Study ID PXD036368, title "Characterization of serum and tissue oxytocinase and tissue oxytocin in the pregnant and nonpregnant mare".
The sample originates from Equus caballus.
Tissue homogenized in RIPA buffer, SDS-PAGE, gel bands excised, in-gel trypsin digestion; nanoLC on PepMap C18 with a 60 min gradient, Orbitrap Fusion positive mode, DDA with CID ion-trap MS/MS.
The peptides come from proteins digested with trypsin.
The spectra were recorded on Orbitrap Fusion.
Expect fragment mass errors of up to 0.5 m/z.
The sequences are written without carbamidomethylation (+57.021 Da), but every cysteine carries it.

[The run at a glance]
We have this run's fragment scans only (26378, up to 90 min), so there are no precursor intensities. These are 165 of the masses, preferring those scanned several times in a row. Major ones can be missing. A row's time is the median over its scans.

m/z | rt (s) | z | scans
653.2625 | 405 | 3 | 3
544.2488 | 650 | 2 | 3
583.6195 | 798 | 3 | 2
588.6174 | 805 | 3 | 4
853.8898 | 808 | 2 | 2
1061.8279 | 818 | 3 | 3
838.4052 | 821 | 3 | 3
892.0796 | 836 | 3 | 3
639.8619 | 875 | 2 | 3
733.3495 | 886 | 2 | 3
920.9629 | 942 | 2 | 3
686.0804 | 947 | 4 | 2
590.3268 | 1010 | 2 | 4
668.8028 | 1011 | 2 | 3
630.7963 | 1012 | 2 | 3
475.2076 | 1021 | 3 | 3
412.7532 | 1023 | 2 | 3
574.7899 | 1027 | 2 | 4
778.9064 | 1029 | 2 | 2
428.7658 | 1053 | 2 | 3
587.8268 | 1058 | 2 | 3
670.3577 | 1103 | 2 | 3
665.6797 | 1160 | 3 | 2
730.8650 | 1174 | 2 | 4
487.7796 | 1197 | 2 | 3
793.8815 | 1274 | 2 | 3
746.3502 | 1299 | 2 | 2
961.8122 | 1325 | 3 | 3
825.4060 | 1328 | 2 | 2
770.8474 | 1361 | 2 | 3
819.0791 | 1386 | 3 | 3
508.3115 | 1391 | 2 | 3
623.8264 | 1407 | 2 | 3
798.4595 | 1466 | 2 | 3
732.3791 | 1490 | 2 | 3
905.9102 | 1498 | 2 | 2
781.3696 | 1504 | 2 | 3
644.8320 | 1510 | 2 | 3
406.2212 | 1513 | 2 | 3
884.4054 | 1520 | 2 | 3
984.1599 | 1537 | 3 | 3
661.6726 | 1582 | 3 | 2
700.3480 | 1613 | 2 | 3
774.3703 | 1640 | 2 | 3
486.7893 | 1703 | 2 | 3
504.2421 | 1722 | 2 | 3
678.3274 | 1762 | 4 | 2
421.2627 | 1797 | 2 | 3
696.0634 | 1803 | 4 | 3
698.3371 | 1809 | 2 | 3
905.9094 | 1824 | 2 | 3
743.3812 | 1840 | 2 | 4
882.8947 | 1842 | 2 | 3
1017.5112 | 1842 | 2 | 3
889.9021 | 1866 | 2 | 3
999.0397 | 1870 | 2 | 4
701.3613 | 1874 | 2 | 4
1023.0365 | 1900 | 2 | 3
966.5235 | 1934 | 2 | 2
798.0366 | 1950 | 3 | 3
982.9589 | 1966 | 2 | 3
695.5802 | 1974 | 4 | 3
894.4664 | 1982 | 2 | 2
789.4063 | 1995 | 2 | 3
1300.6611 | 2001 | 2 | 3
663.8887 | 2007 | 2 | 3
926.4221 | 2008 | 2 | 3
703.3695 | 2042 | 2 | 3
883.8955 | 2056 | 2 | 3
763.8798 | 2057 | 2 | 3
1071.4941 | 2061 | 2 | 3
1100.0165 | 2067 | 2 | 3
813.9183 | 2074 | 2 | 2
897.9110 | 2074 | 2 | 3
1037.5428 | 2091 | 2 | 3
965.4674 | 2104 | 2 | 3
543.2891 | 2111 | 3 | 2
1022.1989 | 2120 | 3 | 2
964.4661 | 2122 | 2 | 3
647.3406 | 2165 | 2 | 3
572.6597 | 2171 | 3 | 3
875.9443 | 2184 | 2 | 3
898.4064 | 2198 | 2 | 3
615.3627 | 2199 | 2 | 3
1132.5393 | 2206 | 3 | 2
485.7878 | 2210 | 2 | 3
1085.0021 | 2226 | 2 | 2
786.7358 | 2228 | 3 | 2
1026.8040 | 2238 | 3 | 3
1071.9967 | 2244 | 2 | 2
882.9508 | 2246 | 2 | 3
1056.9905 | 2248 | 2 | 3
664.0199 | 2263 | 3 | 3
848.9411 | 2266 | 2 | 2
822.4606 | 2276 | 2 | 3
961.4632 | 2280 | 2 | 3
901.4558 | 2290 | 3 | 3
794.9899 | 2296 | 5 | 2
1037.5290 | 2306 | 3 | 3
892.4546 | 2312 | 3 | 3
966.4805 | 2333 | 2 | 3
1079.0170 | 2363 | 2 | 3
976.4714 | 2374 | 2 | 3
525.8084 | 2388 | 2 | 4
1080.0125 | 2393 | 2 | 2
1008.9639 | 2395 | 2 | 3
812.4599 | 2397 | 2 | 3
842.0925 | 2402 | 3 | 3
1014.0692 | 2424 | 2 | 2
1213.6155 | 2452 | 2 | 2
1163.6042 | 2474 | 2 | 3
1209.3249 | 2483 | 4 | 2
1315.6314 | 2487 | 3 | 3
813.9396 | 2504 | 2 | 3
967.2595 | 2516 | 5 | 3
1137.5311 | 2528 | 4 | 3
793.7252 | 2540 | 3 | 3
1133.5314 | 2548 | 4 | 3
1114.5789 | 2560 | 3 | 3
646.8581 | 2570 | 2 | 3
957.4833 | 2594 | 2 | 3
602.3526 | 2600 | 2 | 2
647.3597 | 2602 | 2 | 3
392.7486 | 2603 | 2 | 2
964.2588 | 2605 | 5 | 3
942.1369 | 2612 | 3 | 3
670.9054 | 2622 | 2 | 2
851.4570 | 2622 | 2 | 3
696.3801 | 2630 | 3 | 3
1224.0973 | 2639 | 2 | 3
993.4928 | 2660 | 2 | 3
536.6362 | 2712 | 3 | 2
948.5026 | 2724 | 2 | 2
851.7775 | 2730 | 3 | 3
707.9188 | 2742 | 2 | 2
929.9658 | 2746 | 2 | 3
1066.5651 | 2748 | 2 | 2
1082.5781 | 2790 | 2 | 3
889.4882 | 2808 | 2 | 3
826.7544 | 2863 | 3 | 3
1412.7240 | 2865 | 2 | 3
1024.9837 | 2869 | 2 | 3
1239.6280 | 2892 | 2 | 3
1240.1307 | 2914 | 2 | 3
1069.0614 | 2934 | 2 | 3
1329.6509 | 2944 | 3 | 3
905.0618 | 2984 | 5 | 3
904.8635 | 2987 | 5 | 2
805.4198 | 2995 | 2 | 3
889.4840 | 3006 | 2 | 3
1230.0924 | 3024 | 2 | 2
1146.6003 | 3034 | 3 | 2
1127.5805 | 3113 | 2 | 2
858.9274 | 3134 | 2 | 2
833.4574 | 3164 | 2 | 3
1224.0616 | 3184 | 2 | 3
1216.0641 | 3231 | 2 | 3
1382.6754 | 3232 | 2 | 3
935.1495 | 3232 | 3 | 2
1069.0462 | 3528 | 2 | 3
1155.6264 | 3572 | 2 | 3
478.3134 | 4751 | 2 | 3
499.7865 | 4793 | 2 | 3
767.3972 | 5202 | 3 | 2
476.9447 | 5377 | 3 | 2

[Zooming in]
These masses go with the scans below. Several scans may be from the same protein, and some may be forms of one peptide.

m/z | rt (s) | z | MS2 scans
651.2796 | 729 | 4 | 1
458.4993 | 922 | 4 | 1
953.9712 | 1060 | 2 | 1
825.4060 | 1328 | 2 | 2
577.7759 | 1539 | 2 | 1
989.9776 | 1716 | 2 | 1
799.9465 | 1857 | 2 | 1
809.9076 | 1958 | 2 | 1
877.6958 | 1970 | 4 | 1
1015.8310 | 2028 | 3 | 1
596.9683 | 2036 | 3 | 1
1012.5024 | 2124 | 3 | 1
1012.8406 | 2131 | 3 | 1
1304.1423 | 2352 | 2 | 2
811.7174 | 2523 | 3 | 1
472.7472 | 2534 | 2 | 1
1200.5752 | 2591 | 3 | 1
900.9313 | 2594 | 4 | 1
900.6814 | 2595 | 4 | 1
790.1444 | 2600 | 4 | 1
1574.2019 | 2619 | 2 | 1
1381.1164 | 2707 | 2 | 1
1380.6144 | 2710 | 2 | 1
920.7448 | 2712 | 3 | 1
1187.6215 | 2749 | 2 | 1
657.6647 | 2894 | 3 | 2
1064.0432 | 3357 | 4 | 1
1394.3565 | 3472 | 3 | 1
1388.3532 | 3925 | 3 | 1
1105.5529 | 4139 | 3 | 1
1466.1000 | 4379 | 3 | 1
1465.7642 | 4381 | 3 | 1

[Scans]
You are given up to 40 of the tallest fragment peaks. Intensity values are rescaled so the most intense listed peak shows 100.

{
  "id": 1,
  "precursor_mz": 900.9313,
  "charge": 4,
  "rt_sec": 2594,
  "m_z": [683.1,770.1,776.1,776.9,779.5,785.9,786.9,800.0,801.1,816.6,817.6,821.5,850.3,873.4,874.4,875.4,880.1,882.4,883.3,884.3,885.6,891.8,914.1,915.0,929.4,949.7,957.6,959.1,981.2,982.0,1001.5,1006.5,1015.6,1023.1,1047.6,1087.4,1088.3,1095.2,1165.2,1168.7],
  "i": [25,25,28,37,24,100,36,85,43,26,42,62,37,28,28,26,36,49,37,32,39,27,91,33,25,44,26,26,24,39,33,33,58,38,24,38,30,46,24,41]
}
Fragment assignments: 885.6 y16++, 914.1 y17++, 929.4 a8, 949.7 y18++, 1015.6 b19++, 1023.1 y19++, 1087.4 y20++
Top candidate: FGQDFNTFLEAGVEM(+15.99)AGQAPSQEDRAQVVSNLK at M+1
Assignment confidence: good
Alternatives: nothing close
Source protein: Talin 1 (TLN1, A0A9L0T6A2)

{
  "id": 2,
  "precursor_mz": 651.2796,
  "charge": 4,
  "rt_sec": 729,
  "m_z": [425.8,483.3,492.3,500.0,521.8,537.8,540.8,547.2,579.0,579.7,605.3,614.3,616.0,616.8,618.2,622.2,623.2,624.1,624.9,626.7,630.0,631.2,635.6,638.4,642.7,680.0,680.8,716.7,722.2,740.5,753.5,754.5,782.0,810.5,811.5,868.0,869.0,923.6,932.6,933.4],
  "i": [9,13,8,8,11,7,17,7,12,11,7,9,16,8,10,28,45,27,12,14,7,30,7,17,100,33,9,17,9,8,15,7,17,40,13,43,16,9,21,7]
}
Fragment assignments: none made
Top candidate: not identified

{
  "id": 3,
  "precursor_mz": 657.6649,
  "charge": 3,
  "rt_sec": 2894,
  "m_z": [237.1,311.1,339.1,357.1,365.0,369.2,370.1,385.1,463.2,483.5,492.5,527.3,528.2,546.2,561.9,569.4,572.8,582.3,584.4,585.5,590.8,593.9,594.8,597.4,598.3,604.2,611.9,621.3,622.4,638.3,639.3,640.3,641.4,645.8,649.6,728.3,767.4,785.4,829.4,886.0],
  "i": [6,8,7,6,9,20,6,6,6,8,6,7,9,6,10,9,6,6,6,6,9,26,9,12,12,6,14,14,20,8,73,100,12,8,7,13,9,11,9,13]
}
Fragment assignments: 365.0 y3 or y6++, 385.1 b4, 463.2 y4-NH3, 572.8 b11++, 593.9 y10++, 622.4 b12++, 638.3 b7-H2O, 728.3 y6, 767.4 b8-H2O, 785.4 b8, 829.4 y15++, 886.0 y16++
Top candidate: SLLASLAEPDFVM(+15.99)TDFAK
Assignment confidence: good
Alternatives: nothing close
Source protein: Ubiquitin-like modifier-activating enzyme 1 (UBA1, A0A9L0SGW6)

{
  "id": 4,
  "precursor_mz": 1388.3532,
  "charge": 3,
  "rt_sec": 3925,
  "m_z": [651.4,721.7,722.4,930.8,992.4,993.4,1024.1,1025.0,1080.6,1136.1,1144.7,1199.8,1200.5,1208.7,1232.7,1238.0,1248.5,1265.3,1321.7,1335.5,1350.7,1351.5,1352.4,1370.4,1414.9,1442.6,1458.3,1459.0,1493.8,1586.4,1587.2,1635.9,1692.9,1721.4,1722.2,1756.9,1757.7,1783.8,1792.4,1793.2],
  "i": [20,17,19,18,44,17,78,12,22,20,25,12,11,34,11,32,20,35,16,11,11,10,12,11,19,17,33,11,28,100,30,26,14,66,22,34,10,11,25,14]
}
Fragment assignments: 651.4 b6, 722.4 b7, 992.4 b10, 993.4 b10 13C, 1024.1 y18++, 1080.6 y19++, 1144.7 y20++, 1208.7 y10 or y21++, 1238.0 y35+++, 1248.5 b13, 1265.3 y22++, 1321.7 y23++, 1335.5 b14, 1414.9 y25++, 1442.6 y12, 1458.3 y26++, 1493.8 y27++, 1586.4 y29++, 1635.9 y30++, 1692.9 y31++, 1721.4 y32++, 1756.9 y33++, 1792.4 y34++
Top candidate: (-17.03)-QNLLQAAGNVGQASGELLQQIGESDTDPHFQDVLM(+15.99)QLAK
Assignment confidence: good
Alternatives: nothing close
Source protein: Talin 1 (TLN1, A0A9L0T6A2)

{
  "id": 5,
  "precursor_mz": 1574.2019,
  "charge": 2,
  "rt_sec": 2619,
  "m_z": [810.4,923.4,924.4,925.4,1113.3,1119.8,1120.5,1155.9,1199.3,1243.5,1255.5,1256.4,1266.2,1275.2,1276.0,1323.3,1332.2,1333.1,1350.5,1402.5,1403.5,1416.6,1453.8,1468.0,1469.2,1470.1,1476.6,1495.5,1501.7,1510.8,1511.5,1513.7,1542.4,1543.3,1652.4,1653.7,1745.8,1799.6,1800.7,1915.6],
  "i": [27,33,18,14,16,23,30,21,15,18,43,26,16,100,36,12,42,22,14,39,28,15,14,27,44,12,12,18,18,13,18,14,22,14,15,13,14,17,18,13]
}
Fragment assignments: 810.4 y7, 923.4 b8, 924.4 b8 13C, 1113.3 y19++, 1255.5 y11, 1256.4 y11 13C, 1266.2 y22-H2O++, 1275.2 y22++, 1332.2 y23++, 1402.5 y12, 1403.5 y12 13C, 1495.5 b13, 1745.8 b15, 1799.6 y15, 1800.7 y15 13C
Top candidate: ELLENPVQPVNDM(+15.99)SYFGCLDSVM(+15.99)ENSK
Assignment confidence: good
Alternatives: nothing close
Source protein: Talin 1 (TLN1, A0A9L0T6A2)

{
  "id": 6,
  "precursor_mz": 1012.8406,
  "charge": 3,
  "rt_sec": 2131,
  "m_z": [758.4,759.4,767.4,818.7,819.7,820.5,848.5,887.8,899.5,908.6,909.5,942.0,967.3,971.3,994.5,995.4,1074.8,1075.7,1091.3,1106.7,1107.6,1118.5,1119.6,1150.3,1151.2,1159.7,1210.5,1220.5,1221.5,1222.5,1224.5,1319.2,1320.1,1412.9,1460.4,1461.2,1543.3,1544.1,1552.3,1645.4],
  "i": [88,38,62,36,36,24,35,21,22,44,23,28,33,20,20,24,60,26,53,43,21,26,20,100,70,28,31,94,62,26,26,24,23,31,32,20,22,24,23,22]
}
Fragment assignments: 899.5 b18-H2O++, 908.6 b18++, 942.0 y28+++, 967.3 y19++, 994.5 y10, 1074.8 y21++, 1159.7 y23++, 1210.5 y24++, 1220.5 y12, 1221.5 y12 13C, 1319.2 y26++
Top candidate: VLGEAM(+15.99)TGISQNAKN(+0.98)GNLPEFGEAIATASK at M+1
Assignment confidence: speculative
Alternatives: VLGEAM(+15.99)TGISQN(+0.98)AKNGNLPEFGEAIATASK at M+1, speculative
Source protein: Talin 1 (TLN1, A0A9L0T6A2), if the peptide is right

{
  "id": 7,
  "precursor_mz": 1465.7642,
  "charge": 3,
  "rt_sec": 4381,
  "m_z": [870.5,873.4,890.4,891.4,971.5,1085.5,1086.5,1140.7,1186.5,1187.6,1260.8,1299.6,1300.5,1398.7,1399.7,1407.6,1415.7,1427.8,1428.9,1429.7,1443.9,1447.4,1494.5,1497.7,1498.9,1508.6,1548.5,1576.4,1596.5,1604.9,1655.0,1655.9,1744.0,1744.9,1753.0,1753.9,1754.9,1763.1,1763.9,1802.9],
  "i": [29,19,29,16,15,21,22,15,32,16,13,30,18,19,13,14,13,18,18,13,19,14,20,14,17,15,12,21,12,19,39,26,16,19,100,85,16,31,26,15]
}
Fragment assignments: 870.5 y7, 873.4 b8-NH3, 890.4 b8, 891.4 b8 13C, 971.5 y8, 1085.5 y9, 1086.5 b10, 1186.5 y10, 1187.6 y10 13C, 1260.8 y22++, 1299.6 y11, 1300.5 y11 13C, 1398.7 y12, 1407.6 b13, 1415.7 y25++, 1443.9 y26++, 1494.5 y27++, 1497.7 y13, 1498.9 b28++, 1508.6 b14, 1548.5 b29++, 1604.9 b30++, 1655.0 y30++, 1744.0 y32-H2O++, 1753.0 y32++, 1763.1 b33++
Top candidate: LAELNSYVPVSAYTGPLVEDFLSGFQVVVLTNTPLEDQLR at M+1
Assignment confidence: good
Alternatives: nothing close
Source protein: Ubiquitin-like modifier-activating enzyme 1 (UBA1, A0A9L0SGW6)

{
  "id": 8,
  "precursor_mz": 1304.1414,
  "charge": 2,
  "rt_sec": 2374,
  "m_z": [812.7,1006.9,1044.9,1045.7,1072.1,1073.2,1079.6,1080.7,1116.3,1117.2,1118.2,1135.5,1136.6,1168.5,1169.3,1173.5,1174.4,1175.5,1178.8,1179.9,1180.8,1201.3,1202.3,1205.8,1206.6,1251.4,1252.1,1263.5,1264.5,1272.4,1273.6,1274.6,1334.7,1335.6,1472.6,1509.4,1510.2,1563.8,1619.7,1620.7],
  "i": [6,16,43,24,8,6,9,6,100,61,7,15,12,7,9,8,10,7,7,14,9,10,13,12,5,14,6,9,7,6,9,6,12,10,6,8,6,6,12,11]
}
Fragment assignments: 1135.5 y11, 1136.6 y11 13C, 1174.4 b12, 1175.5 b12 13C, 1263.5 y12, 1264.5 y12 13C, 1273.6 b13, 1274.6 b13 13C, 1334.7 y13, 1335.6 y13 13C, 1472.6 b15, 1619.7 y16, 1620.7 y16 13C
Top candidate: AVSSAM(+15.99)AQLLGEVAQGNENYAGIAAR
Assignment confidence: good
Alternatives: nothing close
Source protein: Talin 1 (TLN1, A0A9L0T6A2)

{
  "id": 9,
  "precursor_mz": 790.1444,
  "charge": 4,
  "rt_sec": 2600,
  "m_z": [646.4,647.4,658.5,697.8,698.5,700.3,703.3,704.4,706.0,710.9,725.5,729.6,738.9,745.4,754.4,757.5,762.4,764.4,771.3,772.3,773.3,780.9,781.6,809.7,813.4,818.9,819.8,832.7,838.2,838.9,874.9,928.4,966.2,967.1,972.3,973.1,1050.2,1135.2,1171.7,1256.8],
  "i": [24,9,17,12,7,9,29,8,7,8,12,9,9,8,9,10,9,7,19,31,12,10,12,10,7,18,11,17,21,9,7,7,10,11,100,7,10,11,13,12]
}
Fragment assignments: 646.4 y6, 647.4 y6 13C, 703.3 y7, 704.4 y7 13C, 706.0 b19+++, 781.6 b21+++ or y22-H2O+++, 838.2 b23+++, 972.3 y27+++, 1171.7 b21++ or y22-H2O++, 1256.8 b23++
Top candidate: DQPQEEADVGPAVHHVYELINLGPSSISR
Assignment confidence: good
Alternatives: nothing close
Source protein: Integrin subunit alpha 5 (ITGA5, A0A5F5PIJ7)

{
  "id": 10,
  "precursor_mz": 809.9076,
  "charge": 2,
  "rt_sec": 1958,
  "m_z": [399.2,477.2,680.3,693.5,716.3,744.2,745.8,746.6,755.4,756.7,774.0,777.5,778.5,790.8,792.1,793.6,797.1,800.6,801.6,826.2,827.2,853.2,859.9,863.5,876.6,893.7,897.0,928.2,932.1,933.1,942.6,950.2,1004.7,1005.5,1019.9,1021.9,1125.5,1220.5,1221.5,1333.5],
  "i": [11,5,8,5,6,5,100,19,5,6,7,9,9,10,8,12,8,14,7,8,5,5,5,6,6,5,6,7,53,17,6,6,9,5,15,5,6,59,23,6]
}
Fragment assignments: 399.2 b4, 477.2 y5, 755.4 b7-NH3, 800.6 precursor-H2O++, 1125.5 b11-NH3, 1220.5 y12, 1221.5 y12 13C, 1333.5 y13
Top candidate: NGNLPEFGEAIATASK
Assignment confidence: good
Alternatives: nothing close
Source protein: Talin 1 (TLN1, A0A9L0T6A2)

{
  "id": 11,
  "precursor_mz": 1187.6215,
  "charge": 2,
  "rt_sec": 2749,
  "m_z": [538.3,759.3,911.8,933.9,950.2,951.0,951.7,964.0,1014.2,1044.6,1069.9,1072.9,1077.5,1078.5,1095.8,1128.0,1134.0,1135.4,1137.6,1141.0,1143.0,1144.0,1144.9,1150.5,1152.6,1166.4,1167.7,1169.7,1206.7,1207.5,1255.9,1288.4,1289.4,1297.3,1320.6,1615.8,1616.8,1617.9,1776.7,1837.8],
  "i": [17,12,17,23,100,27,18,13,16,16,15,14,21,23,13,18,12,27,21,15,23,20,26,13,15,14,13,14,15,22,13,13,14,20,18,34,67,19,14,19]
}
Fragment assignments: 538.3 y4, 759.3 b7, 1077.5 y9, 1150.5 b11-H2O, 1206.7 y10, 1615.8 y14
Top candidate: GVLELSCPQALEGQQLLYVTR
Assignment confidence: tentative
Alternatives: nothing close
Source protein: Integrin subunit alpha 5 (ITGA5, A0A5F5PIJ7), if the peptide is right

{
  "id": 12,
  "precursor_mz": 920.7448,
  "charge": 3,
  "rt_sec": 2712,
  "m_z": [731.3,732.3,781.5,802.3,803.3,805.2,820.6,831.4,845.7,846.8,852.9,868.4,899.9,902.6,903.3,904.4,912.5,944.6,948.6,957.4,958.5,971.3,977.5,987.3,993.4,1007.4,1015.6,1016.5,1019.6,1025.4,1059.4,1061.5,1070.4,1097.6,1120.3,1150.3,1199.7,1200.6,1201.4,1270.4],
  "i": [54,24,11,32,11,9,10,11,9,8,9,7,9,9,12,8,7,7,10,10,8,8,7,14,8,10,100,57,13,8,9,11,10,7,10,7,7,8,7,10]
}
Fragment assignments: 731.3 y6, 732.3 y6 13C, 781.5 y15++, 802.3 y7, 803.3 y7 13C, 845.7 y16++, 902.6 y17++, 957.4 b8, 987.3 y9, 1015.6 b19++, 1070.4 b9, 1270.4 b11
Top candidate: FGQDFNTFLEAGVEM(+15.99)AGQAPSQEDR
Assignment confidence: good
Alternatives: nothing close
Source protein: Talin 1 (TLN1, A0A9L0T6A2)

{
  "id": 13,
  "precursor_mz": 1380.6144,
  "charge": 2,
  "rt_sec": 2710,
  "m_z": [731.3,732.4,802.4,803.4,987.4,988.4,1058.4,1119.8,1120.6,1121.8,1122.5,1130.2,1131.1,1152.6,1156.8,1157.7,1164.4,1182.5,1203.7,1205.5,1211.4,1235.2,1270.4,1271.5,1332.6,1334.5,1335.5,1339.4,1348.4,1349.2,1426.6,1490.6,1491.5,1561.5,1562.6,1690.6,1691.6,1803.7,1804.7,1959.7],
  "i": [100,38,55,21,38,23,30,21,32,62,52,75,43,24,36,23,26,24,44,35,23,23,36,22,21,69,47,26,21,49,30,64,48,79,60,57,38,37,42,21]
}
The same neutral mass as scan 12, in a different charge state and at about the same time. Shared peaks include scan 12's b11, y6, y7 and y9.
Fragment assignments: 731.3 y6, 732.4 y6 13C, 802.4 y7, 803.4 y7 13C, 987.4 y9, 988.4 y9 13C, 1058.4 y10, 1156.8 y21++, 1182.5 b10-NH3, 1205.5 y11, 1270.4 b11, 1271.5 b11 13C, 1334.5 y12, 1335.5 y12 13C, 1426.6 b13, 1490.6 y14, 1491.5 y14 13C, 1561.5 y15, 1562.6 y15 13C, 1690.6 y16, 1691.6 y16 13C, 1803.7 y17, 1804.7 y17 13C
Top candidate: FGQDFNTFLEAGVEM(+15.99)AGQAPSQEDR
Assignment confidence: good
Alternatives: nothing close
Source protein: Talin 1 (TLN1, A0A9L0T6A2)

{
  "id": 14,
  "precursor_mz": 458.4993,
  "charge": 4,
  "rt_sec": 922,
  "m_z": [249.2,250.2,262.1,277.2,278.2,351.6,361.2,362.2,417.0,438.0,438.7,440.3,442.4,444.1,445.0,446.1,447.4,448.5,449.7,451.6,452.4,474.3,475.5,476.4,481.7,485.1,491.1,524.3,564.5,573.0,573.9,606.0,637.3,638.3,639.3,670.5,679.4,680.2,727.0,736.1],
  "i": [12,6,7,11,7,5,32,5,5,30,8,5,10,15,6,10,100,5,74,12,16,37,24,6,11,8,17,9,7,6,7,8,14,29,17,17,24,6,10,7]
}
Fragment assignments: 262.1 y2, 361.2 y3, 362.2 y3 13C, 442.4 b7++, 474.3 y4, 491.1 b8++ or b12+++, 564.5 b9++, 670.5 b11-H2O++, 679.4 b11++, 727.0 b12-H2O++, 736.1 b12++
Top candidate: LKERLDQPM(+15.99)TEIVSR
Assignment confidence: firm
Alternatives: nothing close
Source protein: Ubiquitin-like modifier-activating enzyme 1 (UBA1, A0A9L0SGW6)

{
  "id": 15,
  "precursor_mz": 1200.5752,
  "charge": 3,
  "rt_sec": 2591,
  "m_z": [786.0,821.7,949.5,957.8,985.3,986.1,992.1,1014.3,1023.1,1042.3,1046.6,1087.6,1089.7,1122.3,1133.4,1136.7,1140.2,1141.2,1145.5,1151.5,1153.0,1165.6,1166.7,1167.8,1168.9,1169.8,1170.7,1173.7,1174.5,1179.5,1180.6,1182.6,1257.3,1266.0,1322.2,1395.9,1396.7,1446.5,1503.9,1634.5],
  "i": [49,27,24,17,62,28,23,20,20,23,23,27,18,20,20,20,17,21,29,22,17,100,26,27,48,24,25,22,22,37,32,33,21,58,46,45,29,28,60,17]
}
Fragment assignments: 786.0 y14++, 821.7 y15++, 949.5 y18++, 1023.1 y19++, 1087.6 y20++, 1165.6 y22++, 1182.6 b10-NH3, 1266.0 y24++, 1322.2 y25++, 1395.9 y26++, 1446.5 y27++, 1634.5 y30++
Top candidate: FGQDFNTFLEAGVEM(+15.99)AGQAPSQEDRAQVVSNLK
Assignment confidence: good
Alternatives: nothing close
Source protein: Talin 1 (TLN1, A0A9L0T6A2)

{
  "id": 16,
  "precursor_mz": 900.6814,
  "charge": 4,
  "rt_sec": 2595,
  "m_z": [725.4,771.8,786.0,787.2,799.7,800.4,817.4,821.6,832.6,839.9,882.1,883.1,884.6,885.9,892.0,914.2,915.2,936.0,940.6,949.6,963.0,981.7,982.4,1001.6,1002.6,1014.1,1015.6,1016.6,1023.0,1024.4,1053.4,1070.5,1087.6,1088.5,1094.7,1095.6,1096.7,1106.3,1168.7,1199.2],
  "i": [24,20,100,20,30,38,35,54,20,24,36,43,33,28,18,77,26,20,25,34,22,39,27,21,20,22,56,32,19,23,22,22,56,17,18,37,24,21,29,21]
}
The same neutral mass as scan 15, at another charge and at about the same time. Recurring here: scan 15's y14++, y15++, y18++, y19++ and y20++.
Fragment assignments: 786.0 y14++, 821.6 y15++, 882.1 y25+++, 885.9 y16++, 914.2 y17++, 949.6 y18++, 1015.6 b19++, 1023.0 y19++, 1053.4 b9-NH3, 1070.5 b9, 1087.6 y20++
Top candidate: FGQDFNTFLEAGVEM(+15.99)AGQAPSQEDRAQVVSNLK
Assignment confidence: good
Alternatives: nothing close
Source protein: Talin 1 (TLN1, A0A9L0T6A2)

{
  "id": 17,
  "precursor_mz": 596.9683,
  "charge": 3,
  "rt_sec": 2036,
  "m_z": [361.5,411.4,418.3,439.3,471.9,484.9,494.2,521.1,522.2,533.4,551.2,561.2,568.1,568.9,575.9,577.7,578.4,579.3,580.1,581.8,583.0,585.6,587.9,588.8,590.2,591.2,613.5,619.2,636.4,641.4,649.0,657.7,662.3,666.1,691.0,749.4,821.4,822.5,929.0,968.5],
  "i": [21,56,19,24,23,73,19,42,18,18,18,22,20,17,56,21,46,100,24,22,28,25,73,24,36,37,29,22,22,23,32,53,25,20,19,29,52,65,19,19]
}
Fragment assignments: none made
Top candidate: unknown

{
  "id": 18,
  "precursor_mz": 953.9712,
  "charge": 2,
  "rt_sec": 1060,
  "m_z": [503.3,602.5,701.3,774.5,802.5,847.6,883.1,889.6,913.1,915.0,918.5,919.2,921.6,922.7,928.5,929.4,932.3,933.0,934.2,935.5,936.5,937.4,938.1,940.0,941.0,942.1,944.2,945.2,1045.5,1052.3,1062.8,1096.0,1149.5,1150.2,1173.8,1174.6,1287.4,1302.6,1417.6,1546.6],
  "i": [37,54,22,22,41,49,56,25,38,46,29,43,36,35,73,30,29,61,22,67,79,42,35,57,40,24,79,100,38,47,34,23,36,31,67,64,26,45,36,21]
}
Fragment assignments: 503.3 y4, 602.5 y5, 701.3 y6, 802.5 y7, 847.6 y14++, 883.1 y15++, 918.5 y16++, 945.2 precursor-H2O++, 1045.5 y9, 1174.6 y10, 1287.4 b12-H2O, 1302.6 y11, 1417.6 y12, 1546.6 y13
Top candidate: AAAFEDQENETVVVKEK
Assignment confidence: firm
Alternatives: nothing close
Source protein: Talin 1 (TLN1, A0A9L0T6A2)

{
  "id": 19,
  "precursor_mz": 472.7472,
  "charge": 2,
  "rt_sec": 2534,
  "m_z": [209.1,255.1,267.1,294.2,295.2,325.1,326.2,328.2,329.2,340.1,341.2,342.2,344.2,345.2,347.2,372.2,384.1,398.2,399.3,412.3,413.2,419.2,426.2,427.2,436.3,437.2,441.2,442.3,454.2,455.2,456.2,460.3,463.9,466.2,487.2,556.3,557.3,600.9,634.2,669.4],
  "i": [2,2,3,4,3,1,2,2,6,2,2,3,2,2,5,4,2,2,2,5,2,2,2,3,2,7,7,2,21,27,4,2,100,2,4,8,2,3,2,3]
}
Fragment assignments: 294.2 y2, 372.2 b3-NH3, 441.2 y3, 442.3 y3 13C, 463.9 precursor-H2O++, 487.2 b4-NH3, 556.3 y4, 557.3 y4 13C, 634.2 b5-NH3, 669.4 y5
Top candidate: QFLDFFK
Assignment confidence: firm
Alternatives: nothing close
Source protein: Ubiquitin-like modifier-activating enzyme 1 (UBA1, A0A9L0SGW6)

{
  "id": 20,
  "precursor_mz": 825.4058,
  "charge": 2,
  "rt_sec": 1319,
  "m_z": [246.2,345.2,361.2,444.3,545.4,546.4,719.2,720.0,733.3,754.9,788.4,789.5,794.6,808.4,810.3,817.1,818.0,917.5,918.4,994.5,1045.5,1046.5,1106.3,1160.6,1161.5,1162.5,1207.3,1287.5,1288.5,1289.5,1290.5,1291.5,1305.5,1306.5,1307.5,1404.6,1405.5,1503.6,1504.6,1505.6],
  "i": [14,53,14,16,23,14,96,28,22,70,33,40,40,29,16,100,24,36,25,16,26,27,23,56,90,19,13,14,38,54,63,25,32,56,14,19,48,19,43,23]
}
Relative to scan 18, the neutral mass is about 257.13 Da lighter. Shifted by that mass: scan 18's y4 to 246.2 (y2 here), y5 to 345.2 (y3 here), y6 to 444.3 (y4 here), y7 to 545.4 (y5 here), y9 to 788.4 (y7 here).
Fragment assignments: 246.2 y2, 345.2 y3, 361.2 b4, 444.3 y4, 545.4 y5, 719.2 y12++, 733.3 b7, 788.4 y7, 917.5 y8, 918.4 y8 13C, 1045.5 y9, 1160.6 y10, 1287.5 b12-H2O, 1288.5 b12-NH3, 1289.5 y11, 1305.5 b12, 1404.6 b13, 1503.6 b14
Top candidate: AAAFEDQENETVVVK
Assignment confidence: firm
Alternatives: nothing close
Source protein: Talin 1 (TLN1, A0A9L0T6A2)

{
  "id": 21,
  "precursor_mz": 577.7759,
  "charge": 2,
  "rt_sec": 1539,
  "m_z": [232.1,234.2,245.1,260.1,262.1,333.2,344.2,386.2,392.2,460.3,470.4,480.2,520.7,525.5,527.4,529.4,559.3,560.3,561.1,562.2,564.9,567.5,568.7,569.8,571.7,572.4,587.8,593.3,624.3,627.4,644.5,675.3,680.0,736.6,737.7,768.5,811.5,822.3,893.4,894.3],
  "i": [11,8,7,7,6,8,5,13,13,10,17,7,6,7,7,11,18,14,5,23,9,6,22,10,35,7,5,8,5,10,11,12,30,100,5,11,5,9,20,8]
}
Fragment assignments: 234.2 a2, 245.1 b2-NH3, 262.1 b2, 333.2 b3, 392.2 y3, 480.2 b4, 520.7 y9++, 562.2 y5, 568.7 precursor-H2O++, 593.3 b5, 675.3 y6, 822.3 y7, 893.4 y8, 894.3 y8 13C
Top candidate: NFAM(+15.99)IGLGCR
Assignment confidence: firm
Alternatives: nothing close
Source protein: Ubiquitin-like modifier-activating enzyme 1 (UBA1, A0A9L0SGW6)

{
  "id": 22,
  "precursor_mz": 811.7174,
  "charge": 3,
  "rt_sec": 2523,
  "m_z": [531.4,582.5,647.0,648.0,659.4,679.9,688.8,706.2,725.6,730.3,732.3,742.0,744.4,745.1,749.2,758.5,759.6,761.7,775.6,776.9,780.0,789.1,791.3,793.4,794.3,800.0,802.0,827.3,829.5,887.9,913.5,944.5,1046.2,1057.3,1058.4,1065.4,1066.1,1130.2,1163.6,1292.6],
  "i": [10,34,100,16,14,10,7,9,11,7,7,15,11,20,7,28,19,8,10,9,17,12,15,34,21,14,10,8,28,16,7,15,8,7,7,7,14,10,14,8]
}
Fragment assignments: 531.4 y4, 659.4 y5, 679.9 b13-H2O++, 688.8 b13++, 730.3 y13-H2O++, 758.5 y6, 780.0 b15-H2O++, 789.1 b15++, 827.3 b8, 829.5 b16-H2O++, 887.9 b17++, 944.5 y8, 1065.4 b20++, 1130.2 b21++
Top candidate: AQEACGPLEM(+15.99)DSALSVVQNLER
Assignment confidence: good
Alternatives: nothing close
Source protein: Talin 1 (TLN1, A0A9L0T6A2)

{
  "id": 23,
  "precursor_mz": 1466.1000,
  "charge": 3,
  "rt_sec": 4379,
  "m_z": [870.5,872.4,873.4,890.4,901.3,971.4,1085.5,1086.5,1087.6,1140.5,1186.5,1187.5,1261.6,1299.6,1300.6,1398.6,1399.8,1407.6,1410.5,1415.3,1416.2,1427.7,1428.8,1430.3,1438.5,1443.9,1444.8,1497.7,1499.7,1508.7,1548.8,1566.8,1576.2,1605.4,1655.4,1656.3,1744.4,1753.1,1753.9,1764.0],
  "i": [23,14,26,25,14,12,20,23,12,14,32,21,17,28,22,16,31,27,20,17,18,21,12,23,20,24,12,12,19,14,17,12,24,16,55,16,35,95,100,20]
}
Fragment assignments: 870.5 y7, 872.4 b8-H2O, 873.4 b8-NH3, 890.4 b8, 971.4 y8, 1085.5 y9, 1086.5 b10, 1087.6 b10 13C, 1186.5 y10, 1187.5 y10 13C, 1299.6 y11, 1300.6 y11 13C, 1398.6 y12, 1399.8 b26++, 1407.6 b13, 1415.3 y25++, 1443.9 y26++, 1497.7 y13, 1508.7 b14, 1548.8 b29++ or b15-NH3, 1566.8 y28-H2O++, 1576.2 y28++, 1655.4 b31++, 1744.4 y32-H2O++ or y32-NH3++, 1753.1 y32++
Top candidate: LAELNSYVPVSAYTGPLVEDFLSGFQVVVLTNTPLEDQLR at M+2
Assignment confidence: good
Alternatives: nothing close
Source protein: Ubiquitin-like modifier-activating enzyme 1 (UBA1, A0A9L0SGW6)

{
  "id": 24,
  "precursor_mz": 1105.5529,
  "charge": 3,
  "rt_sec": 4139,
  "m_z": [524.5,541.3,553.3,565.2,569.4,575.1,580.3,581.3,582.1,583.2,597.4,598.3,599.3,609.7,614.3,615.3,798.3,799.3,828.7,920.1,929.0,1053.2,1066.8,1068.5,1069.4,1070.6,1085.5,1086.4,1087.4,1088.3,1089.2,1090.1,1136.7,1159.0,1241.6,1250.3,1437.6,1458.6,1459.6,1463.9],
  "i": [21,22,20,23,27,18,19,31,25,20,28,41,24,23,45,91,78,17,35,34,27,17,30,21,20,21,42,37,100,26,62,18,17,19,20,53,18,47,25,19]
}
Fragment assignments: 798.3 y8, 799.3 y8 13C, 828.7 b17++, 920.1 b19-H2O++, 929.0 b19++, 1068.5 y11-NH3, 1085.5 y11, 1159.0 b23++, 1250.3 b25-H2O++, 1437.6 b15, 1458.6 y14, 1459.6 y14 13C, 1463.9 b29++
Top candidate: AATAPLLEAVDNLSAFASNPEFSSIPAQISPEG
Assignment confidence: tentative
Alternatives: nothing close
Source protein: Talin 1 (TLN1, A0A9L0T6A2), if the peptide is right

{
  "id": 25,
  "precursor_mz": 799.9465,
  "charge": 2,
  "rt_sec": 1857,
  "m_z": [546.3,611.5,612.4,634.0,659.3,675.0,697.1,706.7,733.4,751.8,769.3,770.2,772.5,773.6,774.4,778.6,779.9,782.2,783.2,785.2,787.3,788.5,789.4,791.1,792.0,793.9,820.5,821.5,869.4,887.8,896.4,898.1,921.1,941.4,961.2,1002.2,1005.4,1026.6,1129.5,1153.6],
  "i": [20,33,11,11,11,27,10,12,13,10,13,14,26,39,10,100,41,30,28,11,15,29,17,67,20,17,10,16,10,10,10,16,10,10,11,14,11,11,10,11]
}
Fragment assignments: 546.3 y5, 659.3 y6, 772.5 y7, 791.1 precursor-H2O++
Top candidate: QAALTQTLLIENGAR
Assignment confidence: tentative
Alternatives: nothing close
Source protein: Integrin subunit alpha 5 (ITGA5, A0A5F5PIJ7), if the peptide is right

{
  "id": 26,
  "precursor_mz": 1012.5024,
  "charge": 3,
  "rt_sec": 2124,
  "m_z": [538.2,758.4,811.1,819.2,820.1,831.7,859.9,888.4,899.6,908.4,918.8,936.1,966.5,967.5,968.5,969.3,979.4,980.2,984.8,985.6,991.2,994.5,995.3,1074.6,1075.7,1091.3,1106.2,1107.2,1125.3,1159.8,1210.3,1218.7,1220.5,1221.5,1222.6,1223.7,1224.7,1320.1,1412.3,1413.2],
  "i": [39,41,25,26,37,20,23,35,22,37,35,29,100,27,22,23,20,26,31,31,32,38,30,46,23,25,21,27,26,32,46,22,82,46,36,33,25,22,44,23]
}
Fragment assignments: 888.4 b9, 899.6 b18-H2O++, 908.4 b18++, 994.5 y10, 995.3 y10 13C, 1074.6 y21++, 1159.8 y23++, 1210.3 y24++, 1220.5 y12, 1221.5 y12 13C, 1412.3 y28++
Top candidate: VLGEAM(+15.99)TGISQNAKN(+0.98)GNLPEFGEAIATASK
Assignment confidence: tentative
Alternatives: VLGEAM(+15.99)TGISQN(+0.98)AKNGNLPEFGEAIATASK, speculative; VLGEAM(+15.99)TGISQ(+0.98)NAKNGNLPEFGEAIATASK, speculative; VLGEAM(+15.99)TGISQNAKNGN(+0.98)LPEFGEAIATASK, speculative
The fragments leave the site open.
Source protein: Talin 1 (TLN1, A0A9L0T6A2)

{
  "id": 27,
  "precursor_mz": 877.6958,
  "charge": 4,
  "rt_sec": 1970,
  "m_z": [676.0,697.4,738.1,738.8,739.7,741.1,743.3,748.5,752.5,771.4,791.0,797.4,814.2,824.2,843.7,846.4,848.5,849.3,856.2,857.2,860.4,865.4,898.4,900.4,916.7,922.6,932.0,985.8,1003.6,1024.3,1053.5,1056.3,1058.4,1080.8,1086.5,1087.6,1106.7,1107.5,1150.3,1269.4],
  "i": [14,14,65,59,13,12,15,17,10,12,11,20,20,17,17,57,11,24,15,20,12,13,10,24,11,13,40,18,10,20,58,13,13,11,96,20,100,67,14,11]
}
Fragment assignments: 697.4 b13++, 741.1 b14++, 771.4 y7, 846.4 b23+++, 900.4 y25+++, 922.6 b8, 1053.5 y29+++, 1086.5 y30+++, 1150.3 y21++, 1269.4 b23++
Top candidate: IHVSDQELQSANASVDDSRLEELKATLPSPEK at M+1
Assignment confidence: good
Alternatives: nothing close
Source protein: Ubiquitin-like modifier-activating enzyme 1 (UBA1, A0A9L0SGW6)

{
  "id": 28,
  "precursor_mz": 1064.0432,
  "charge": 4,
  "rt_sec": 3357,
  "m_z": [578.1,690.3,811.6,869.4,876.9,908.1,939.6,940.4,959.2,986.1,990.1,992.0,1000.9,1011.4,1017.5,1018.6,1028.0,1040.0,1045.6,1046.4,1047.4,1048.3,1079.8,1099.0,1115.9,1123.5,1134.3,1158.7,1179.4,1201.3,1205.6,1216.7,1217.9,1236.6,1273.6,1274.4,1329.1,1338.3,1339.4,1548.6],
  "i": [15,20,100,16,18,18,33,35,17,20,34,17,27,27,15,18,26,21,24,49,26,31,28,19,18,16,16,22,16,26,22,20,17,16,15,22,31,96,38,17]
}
Fragment assignments: 869.4 y8, 940.4 y9, 992.0 b18++, 1048.3 b19++ or b10-H2O, 1079.8 y21++, 1273.6 b23++, 1329.1 b24-H2O++, 1338.3 b24++
Top candidate: EGISQEALHTQM(+15.99)LTAVQEISHLIEPLASAAQAEASQLGHK
Assignment confidence: tentative
Alternatives: nothing close
Source protein: Talin 1 (TLN1, A0A9L0T6A2), if the peptide is right

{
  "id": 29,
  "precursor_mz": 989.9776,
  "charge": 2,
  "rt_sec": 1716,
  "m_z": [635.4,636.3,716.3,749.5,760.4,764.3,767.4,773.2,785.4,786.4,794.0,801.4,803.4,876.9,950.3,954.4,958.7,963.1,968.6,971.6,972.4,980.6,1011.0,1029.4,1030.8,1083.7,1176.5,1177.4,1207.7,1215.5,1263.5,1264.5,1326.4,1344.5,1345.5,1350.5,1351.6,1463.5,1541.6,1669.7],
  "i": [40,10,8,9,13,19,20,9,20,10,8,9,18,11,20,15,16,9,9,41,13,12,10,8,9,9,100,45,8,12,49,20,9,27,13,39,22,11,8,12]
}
Fragment assignments: 635.4 y5, 636.3 y5 13C, 716.3 b7, 764.3 y6, 785.4 b8-H2O, 786.4 b8-H2O 13C, 803.4 b8, 876.9 y16++, 950.3 y8, 1029.4 b10, 1176.5 y10, 1177.4 y10 13C, 1215.5 b12, 1263.5 y11, 1264.5 y11 13C, 1326.4 b13-H2O, 1344.5 b13, 1345.5 b13 13C, 1350.5 y12, 1351.6 y12 13C, 1463.5 y13, 1669.7 b16
Top candidate: ILDSSLSSPEGEEPVEYK
Assignment confidence: firm
Alternatives: nothing close
Source protein: Integrin subunit alpha 5 (ITGA5, A0A5F5PIJ7)

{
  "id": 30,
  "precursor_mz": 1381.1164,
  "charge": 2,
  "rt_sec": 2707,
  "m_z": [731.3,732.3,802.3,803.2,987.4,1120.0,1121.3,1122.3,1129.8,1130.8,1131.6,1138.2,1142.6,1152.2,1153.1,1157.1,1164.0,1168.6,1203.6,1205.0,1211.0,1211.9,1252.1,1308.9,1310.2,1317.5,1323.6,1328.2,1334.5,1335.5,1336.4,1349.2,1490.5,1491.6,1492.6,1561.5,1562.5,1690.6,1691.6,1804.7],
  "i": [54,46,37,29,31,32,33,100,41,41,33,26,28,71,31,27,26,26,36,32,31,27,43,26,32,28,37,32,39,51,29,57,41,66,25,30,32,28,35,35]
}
Fragment assignments: 731.3 y6, 802.3 y7, 987.4 y9, 1157.1 y21++, 1317.5 y12-NH3, 1334.5 y12, 1490.5 y14, 1561.5 y15, 1562.5 y15 13C, 1690.6 y16, 1691.6 y16 13C
Top candidate: FGQDFNTFLEAGVEM(+15.99)AGQAPSQEDR at M+1
Assignment confidence: good
Alternatives: nothing close
Source protein: Talin 1 (TLN1, A0A9L0T6A2)

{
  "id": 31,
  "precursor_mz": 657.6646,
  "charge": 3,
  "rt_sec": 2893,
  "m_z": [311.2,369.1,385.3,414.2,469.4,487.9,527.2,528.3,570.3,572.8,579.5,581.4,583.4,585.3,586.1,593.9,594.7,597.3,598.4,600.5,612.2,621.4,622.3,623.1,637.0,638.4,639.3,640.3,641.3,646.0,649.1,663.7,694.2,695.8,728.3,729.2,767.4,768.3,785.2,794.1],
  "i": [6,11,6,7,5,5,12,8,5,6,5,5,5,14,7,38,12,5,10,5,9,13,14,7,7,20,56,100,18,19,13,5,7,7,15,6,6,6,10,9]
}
The same precursor as scan 3 and at about the same time. Recurring here: that scan's b4, b8, b11++, b12++, y6 and y10++.
Fragment assignments: 385.3 b4, 572.8 b11++, 581.4 y5, 585.3 b6, 586.1 b6 13C, 593.9 y10++, 622.3 b12++, 638.4 b7-H2O, 695.8 b13++, 728.3 y6, 729.2 y6 13C, 767.4 b8-H2O, 785.2 b8, 794.1 y14++
Top candidate: SLLASLAEPDFVM(+15.99)TDFAK
Assignment confidence: good
Alternatives: nothing close
Source protein: Ubiquitin-like modifier-activating enzyme 1 (UBA1, A0A9L0SGW6)

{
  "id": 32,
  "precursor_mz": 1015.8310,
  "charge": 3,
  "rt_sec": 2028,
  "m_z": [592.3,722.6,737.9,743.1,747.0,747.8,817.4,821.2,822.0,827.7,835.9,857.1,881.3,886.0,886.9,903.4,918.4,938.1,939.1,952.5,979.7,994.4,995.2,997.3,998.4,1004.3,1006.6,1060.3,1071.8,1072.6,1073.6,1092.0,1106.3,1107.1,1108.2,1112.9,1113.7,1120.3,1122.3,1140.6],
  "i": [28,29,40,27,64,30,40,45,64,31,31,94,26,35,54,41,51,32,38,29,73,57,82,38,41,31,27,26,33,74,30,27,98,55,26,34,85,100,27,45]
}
Fragment assignments: 722.6 y13++, 817.4 y7, 886.0 y16++, 903.4 b7, 918.4 y8, 1140.6 y21++
Top candidate: VYVYLQHPAGM(+15.99)EPTPTLTLTGHDEFGR
Assignment confidence: good
Alternatives: nothing close
Source protein: Integrin subunit alpha 5 (ITGA5, A0A5F5PIJ7)

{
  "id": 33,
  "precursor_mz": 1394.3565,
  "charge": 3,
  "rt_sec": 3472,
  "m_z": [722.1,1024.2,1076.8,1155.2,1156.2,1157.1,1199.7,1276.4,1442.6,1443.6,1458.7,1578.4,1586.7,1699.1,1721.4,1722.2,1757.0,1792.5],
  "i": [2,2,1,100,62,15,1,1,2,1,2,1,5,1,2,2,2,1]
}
Fragment assignments: 722.1 y12++, 1442.6 y12, 1443.6 y12 13C, 1586.7 y29++
Top candidate: QNLLQAAGNVGQASGELLQQIGESDTDPHFQDVLM(+15.99)QLAK at M+1
Assignment confidence: speculative
Alternatives: QN(+0.98)LLQAAGNVGQASGELLQQIGESDTDPHFQDVLM(+15.99)QLAK, speculative
Source protein: Talin 1 (TLN1, A0A9L0T6A2), if the peptide is right

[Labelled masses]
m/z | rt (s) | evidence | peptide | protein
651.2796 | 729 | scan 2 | not assigned | -
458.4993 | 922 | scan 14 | LKERLDQPM(+15.99)TEIVSR | UBA1
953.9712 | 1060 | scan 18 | AAAFEDQENETVVVKEK | TLN1
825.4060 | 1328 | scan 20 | AAAFEDQENETVVVK | TLN1
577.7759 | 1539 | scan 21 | NFAM(+15.99)IGLGCR | UBA1
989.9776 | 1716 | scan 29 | ILDSSLSSPEGEEPVEYK | ITGA5
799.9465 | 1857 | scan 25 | QAALTQTLLIENGAR (uncertain) | ITGA5, if the peptide is right
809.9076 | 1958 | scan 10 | NGNLPEFGEAIATASK | TLN1
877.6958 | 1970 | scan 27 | IHVSDQELQSANASVDDSRLEELKATLPSPEK at M+1 | UBA1
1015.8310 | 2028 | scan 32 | VYVYLQHPAGM(+15.99)EPTPTLTLTGHDEFGR | ITGA5
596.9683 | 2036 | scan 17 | not assigned | -
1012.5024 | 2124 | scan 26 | VLGEAM(+15.99)TGISQNAKN(+0.98)GNLPEFGEAIATASK (site uncertain) | TLN1
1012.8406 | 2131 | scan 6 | VLGEAM(+15.99)TGISQNAKN(+0.98)GNLPEFGEAIATASK at M+1 (only a guess) | TLN1, if the peptide is right
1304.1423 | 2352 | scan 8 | AVSSAM(+15.99)AQLLGEVAQGNENYAGIAAR | TLN1
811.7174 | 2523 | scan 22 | AQEACGPLEM(+15.99)DSALSVVQNLER | TLN1
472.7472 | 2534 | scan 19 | QFLDFFK | UBA1
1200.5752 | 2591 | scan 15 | FGQDFNTFLEAGVEM(+15.99)AGQAPSQEDRAQVVSNLK | TLN1
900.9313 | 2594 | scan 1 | FGQDFNTFLEAGVEM(+15.99)AGQAPSQEDRAQVVSNLK at M+1 | TLN1
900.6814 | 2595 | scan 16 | FGQDFNTFLEAGVEM(+15.99)AGQAPSQEDRAQVVSNLK | TLN1
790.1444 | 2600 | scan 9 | DQPQEEADVGPAVHHVYELINLGPSSISR | ITGA5
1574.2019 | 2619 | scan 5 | ELLENPVQPVNDM(+15.99)SYFGCLDSVM(+15.99)ENSK | TLN1
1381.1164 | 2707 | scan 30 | FGQDFNTFLEAGVEM(+15.99)AGQAPSQEDR at M+1 | TLN1
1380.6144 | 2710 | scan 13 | FGQDFNTFLEAGVEM(+15.99)AGQAPSQEDR | TLN1
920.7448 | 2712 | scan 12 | FGQDFNTFLEAGVEM(+15.99)AGQAPSQEDR | TLN1
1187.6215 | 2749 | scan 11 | GVLELSCPQALEGQQLLYVTR (uncertain) | ITGA5, if the peptide is right
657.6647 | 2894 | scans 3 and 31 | SLLASLAEPDFVM(+15.99)TDFAK | UBA1
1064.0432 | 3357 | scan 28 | EGISQEALHTQM(+15.99)LTAVQEISHLIEPLASAAQAEASQLGHK (uncertain) | TLN1, if the peptide is right
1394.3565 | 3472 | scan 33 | QNLLQAAGNVGQASGELLQQIGESDTDPHFQDVLM(+15.99)QLAK at M+1 (only a guess) | TLN1, if the peptide is right
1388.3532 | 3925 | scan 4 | (-17.03)-QNLLQAAGNVGQASGELLQQIGESDTDPHFQDVLM(+15.99)QLAK | TLN1
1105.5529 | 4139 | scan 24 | AATAPLLEAVDNLSAFASNPEFSSIPAQISPEG (uncertain) | TLN1, if the peptide is right
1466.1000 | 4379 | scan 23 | LAELNSYVPVSAYTGPLVEDFLSGFQVVVLTNTPLEDQLR at M+2 | UBA1
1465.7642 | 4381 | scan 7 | LAELNSYVPVSAYTGPLVEDFLSGFQVVVLTNTPLEDQLR at M+1 | UBA1

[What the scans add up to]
- Scans 1, 4, 5, 8, 10, 12, 13, 15, 16, 18, 20, 22, 26 and 30: 10 peptides of Talin 1 (TLN1, A0A9L0T6A2). These scans cover residues 635-673, 1041-1062, 1097-1122, 1274-1306, 1375-1431 and 2580-2596 of its 2644 residues. Scans 6, 24, 28 and 33 may belong here too.
- Scans 3, 7, 14, 19, 21, 23, 27 and 31: 6 peptides of Ubiquitin-like modifier-activating enzyme 1 (UBA1, A0A9L0SGW6). These scans cover residues 95-134, 265-282, 446-455, 767-798, 934-940 and 967-981 of its 1018 residues.
- Scans 9, 29 and 32: 3 peptides of Integrin subunit alpha 5 (ITGA5, A0A5F5PIJ7). These scans cover residues 125-142, 370-396 and 819-847 of its 1046 residues. Scans 11 and 25 may belong here too.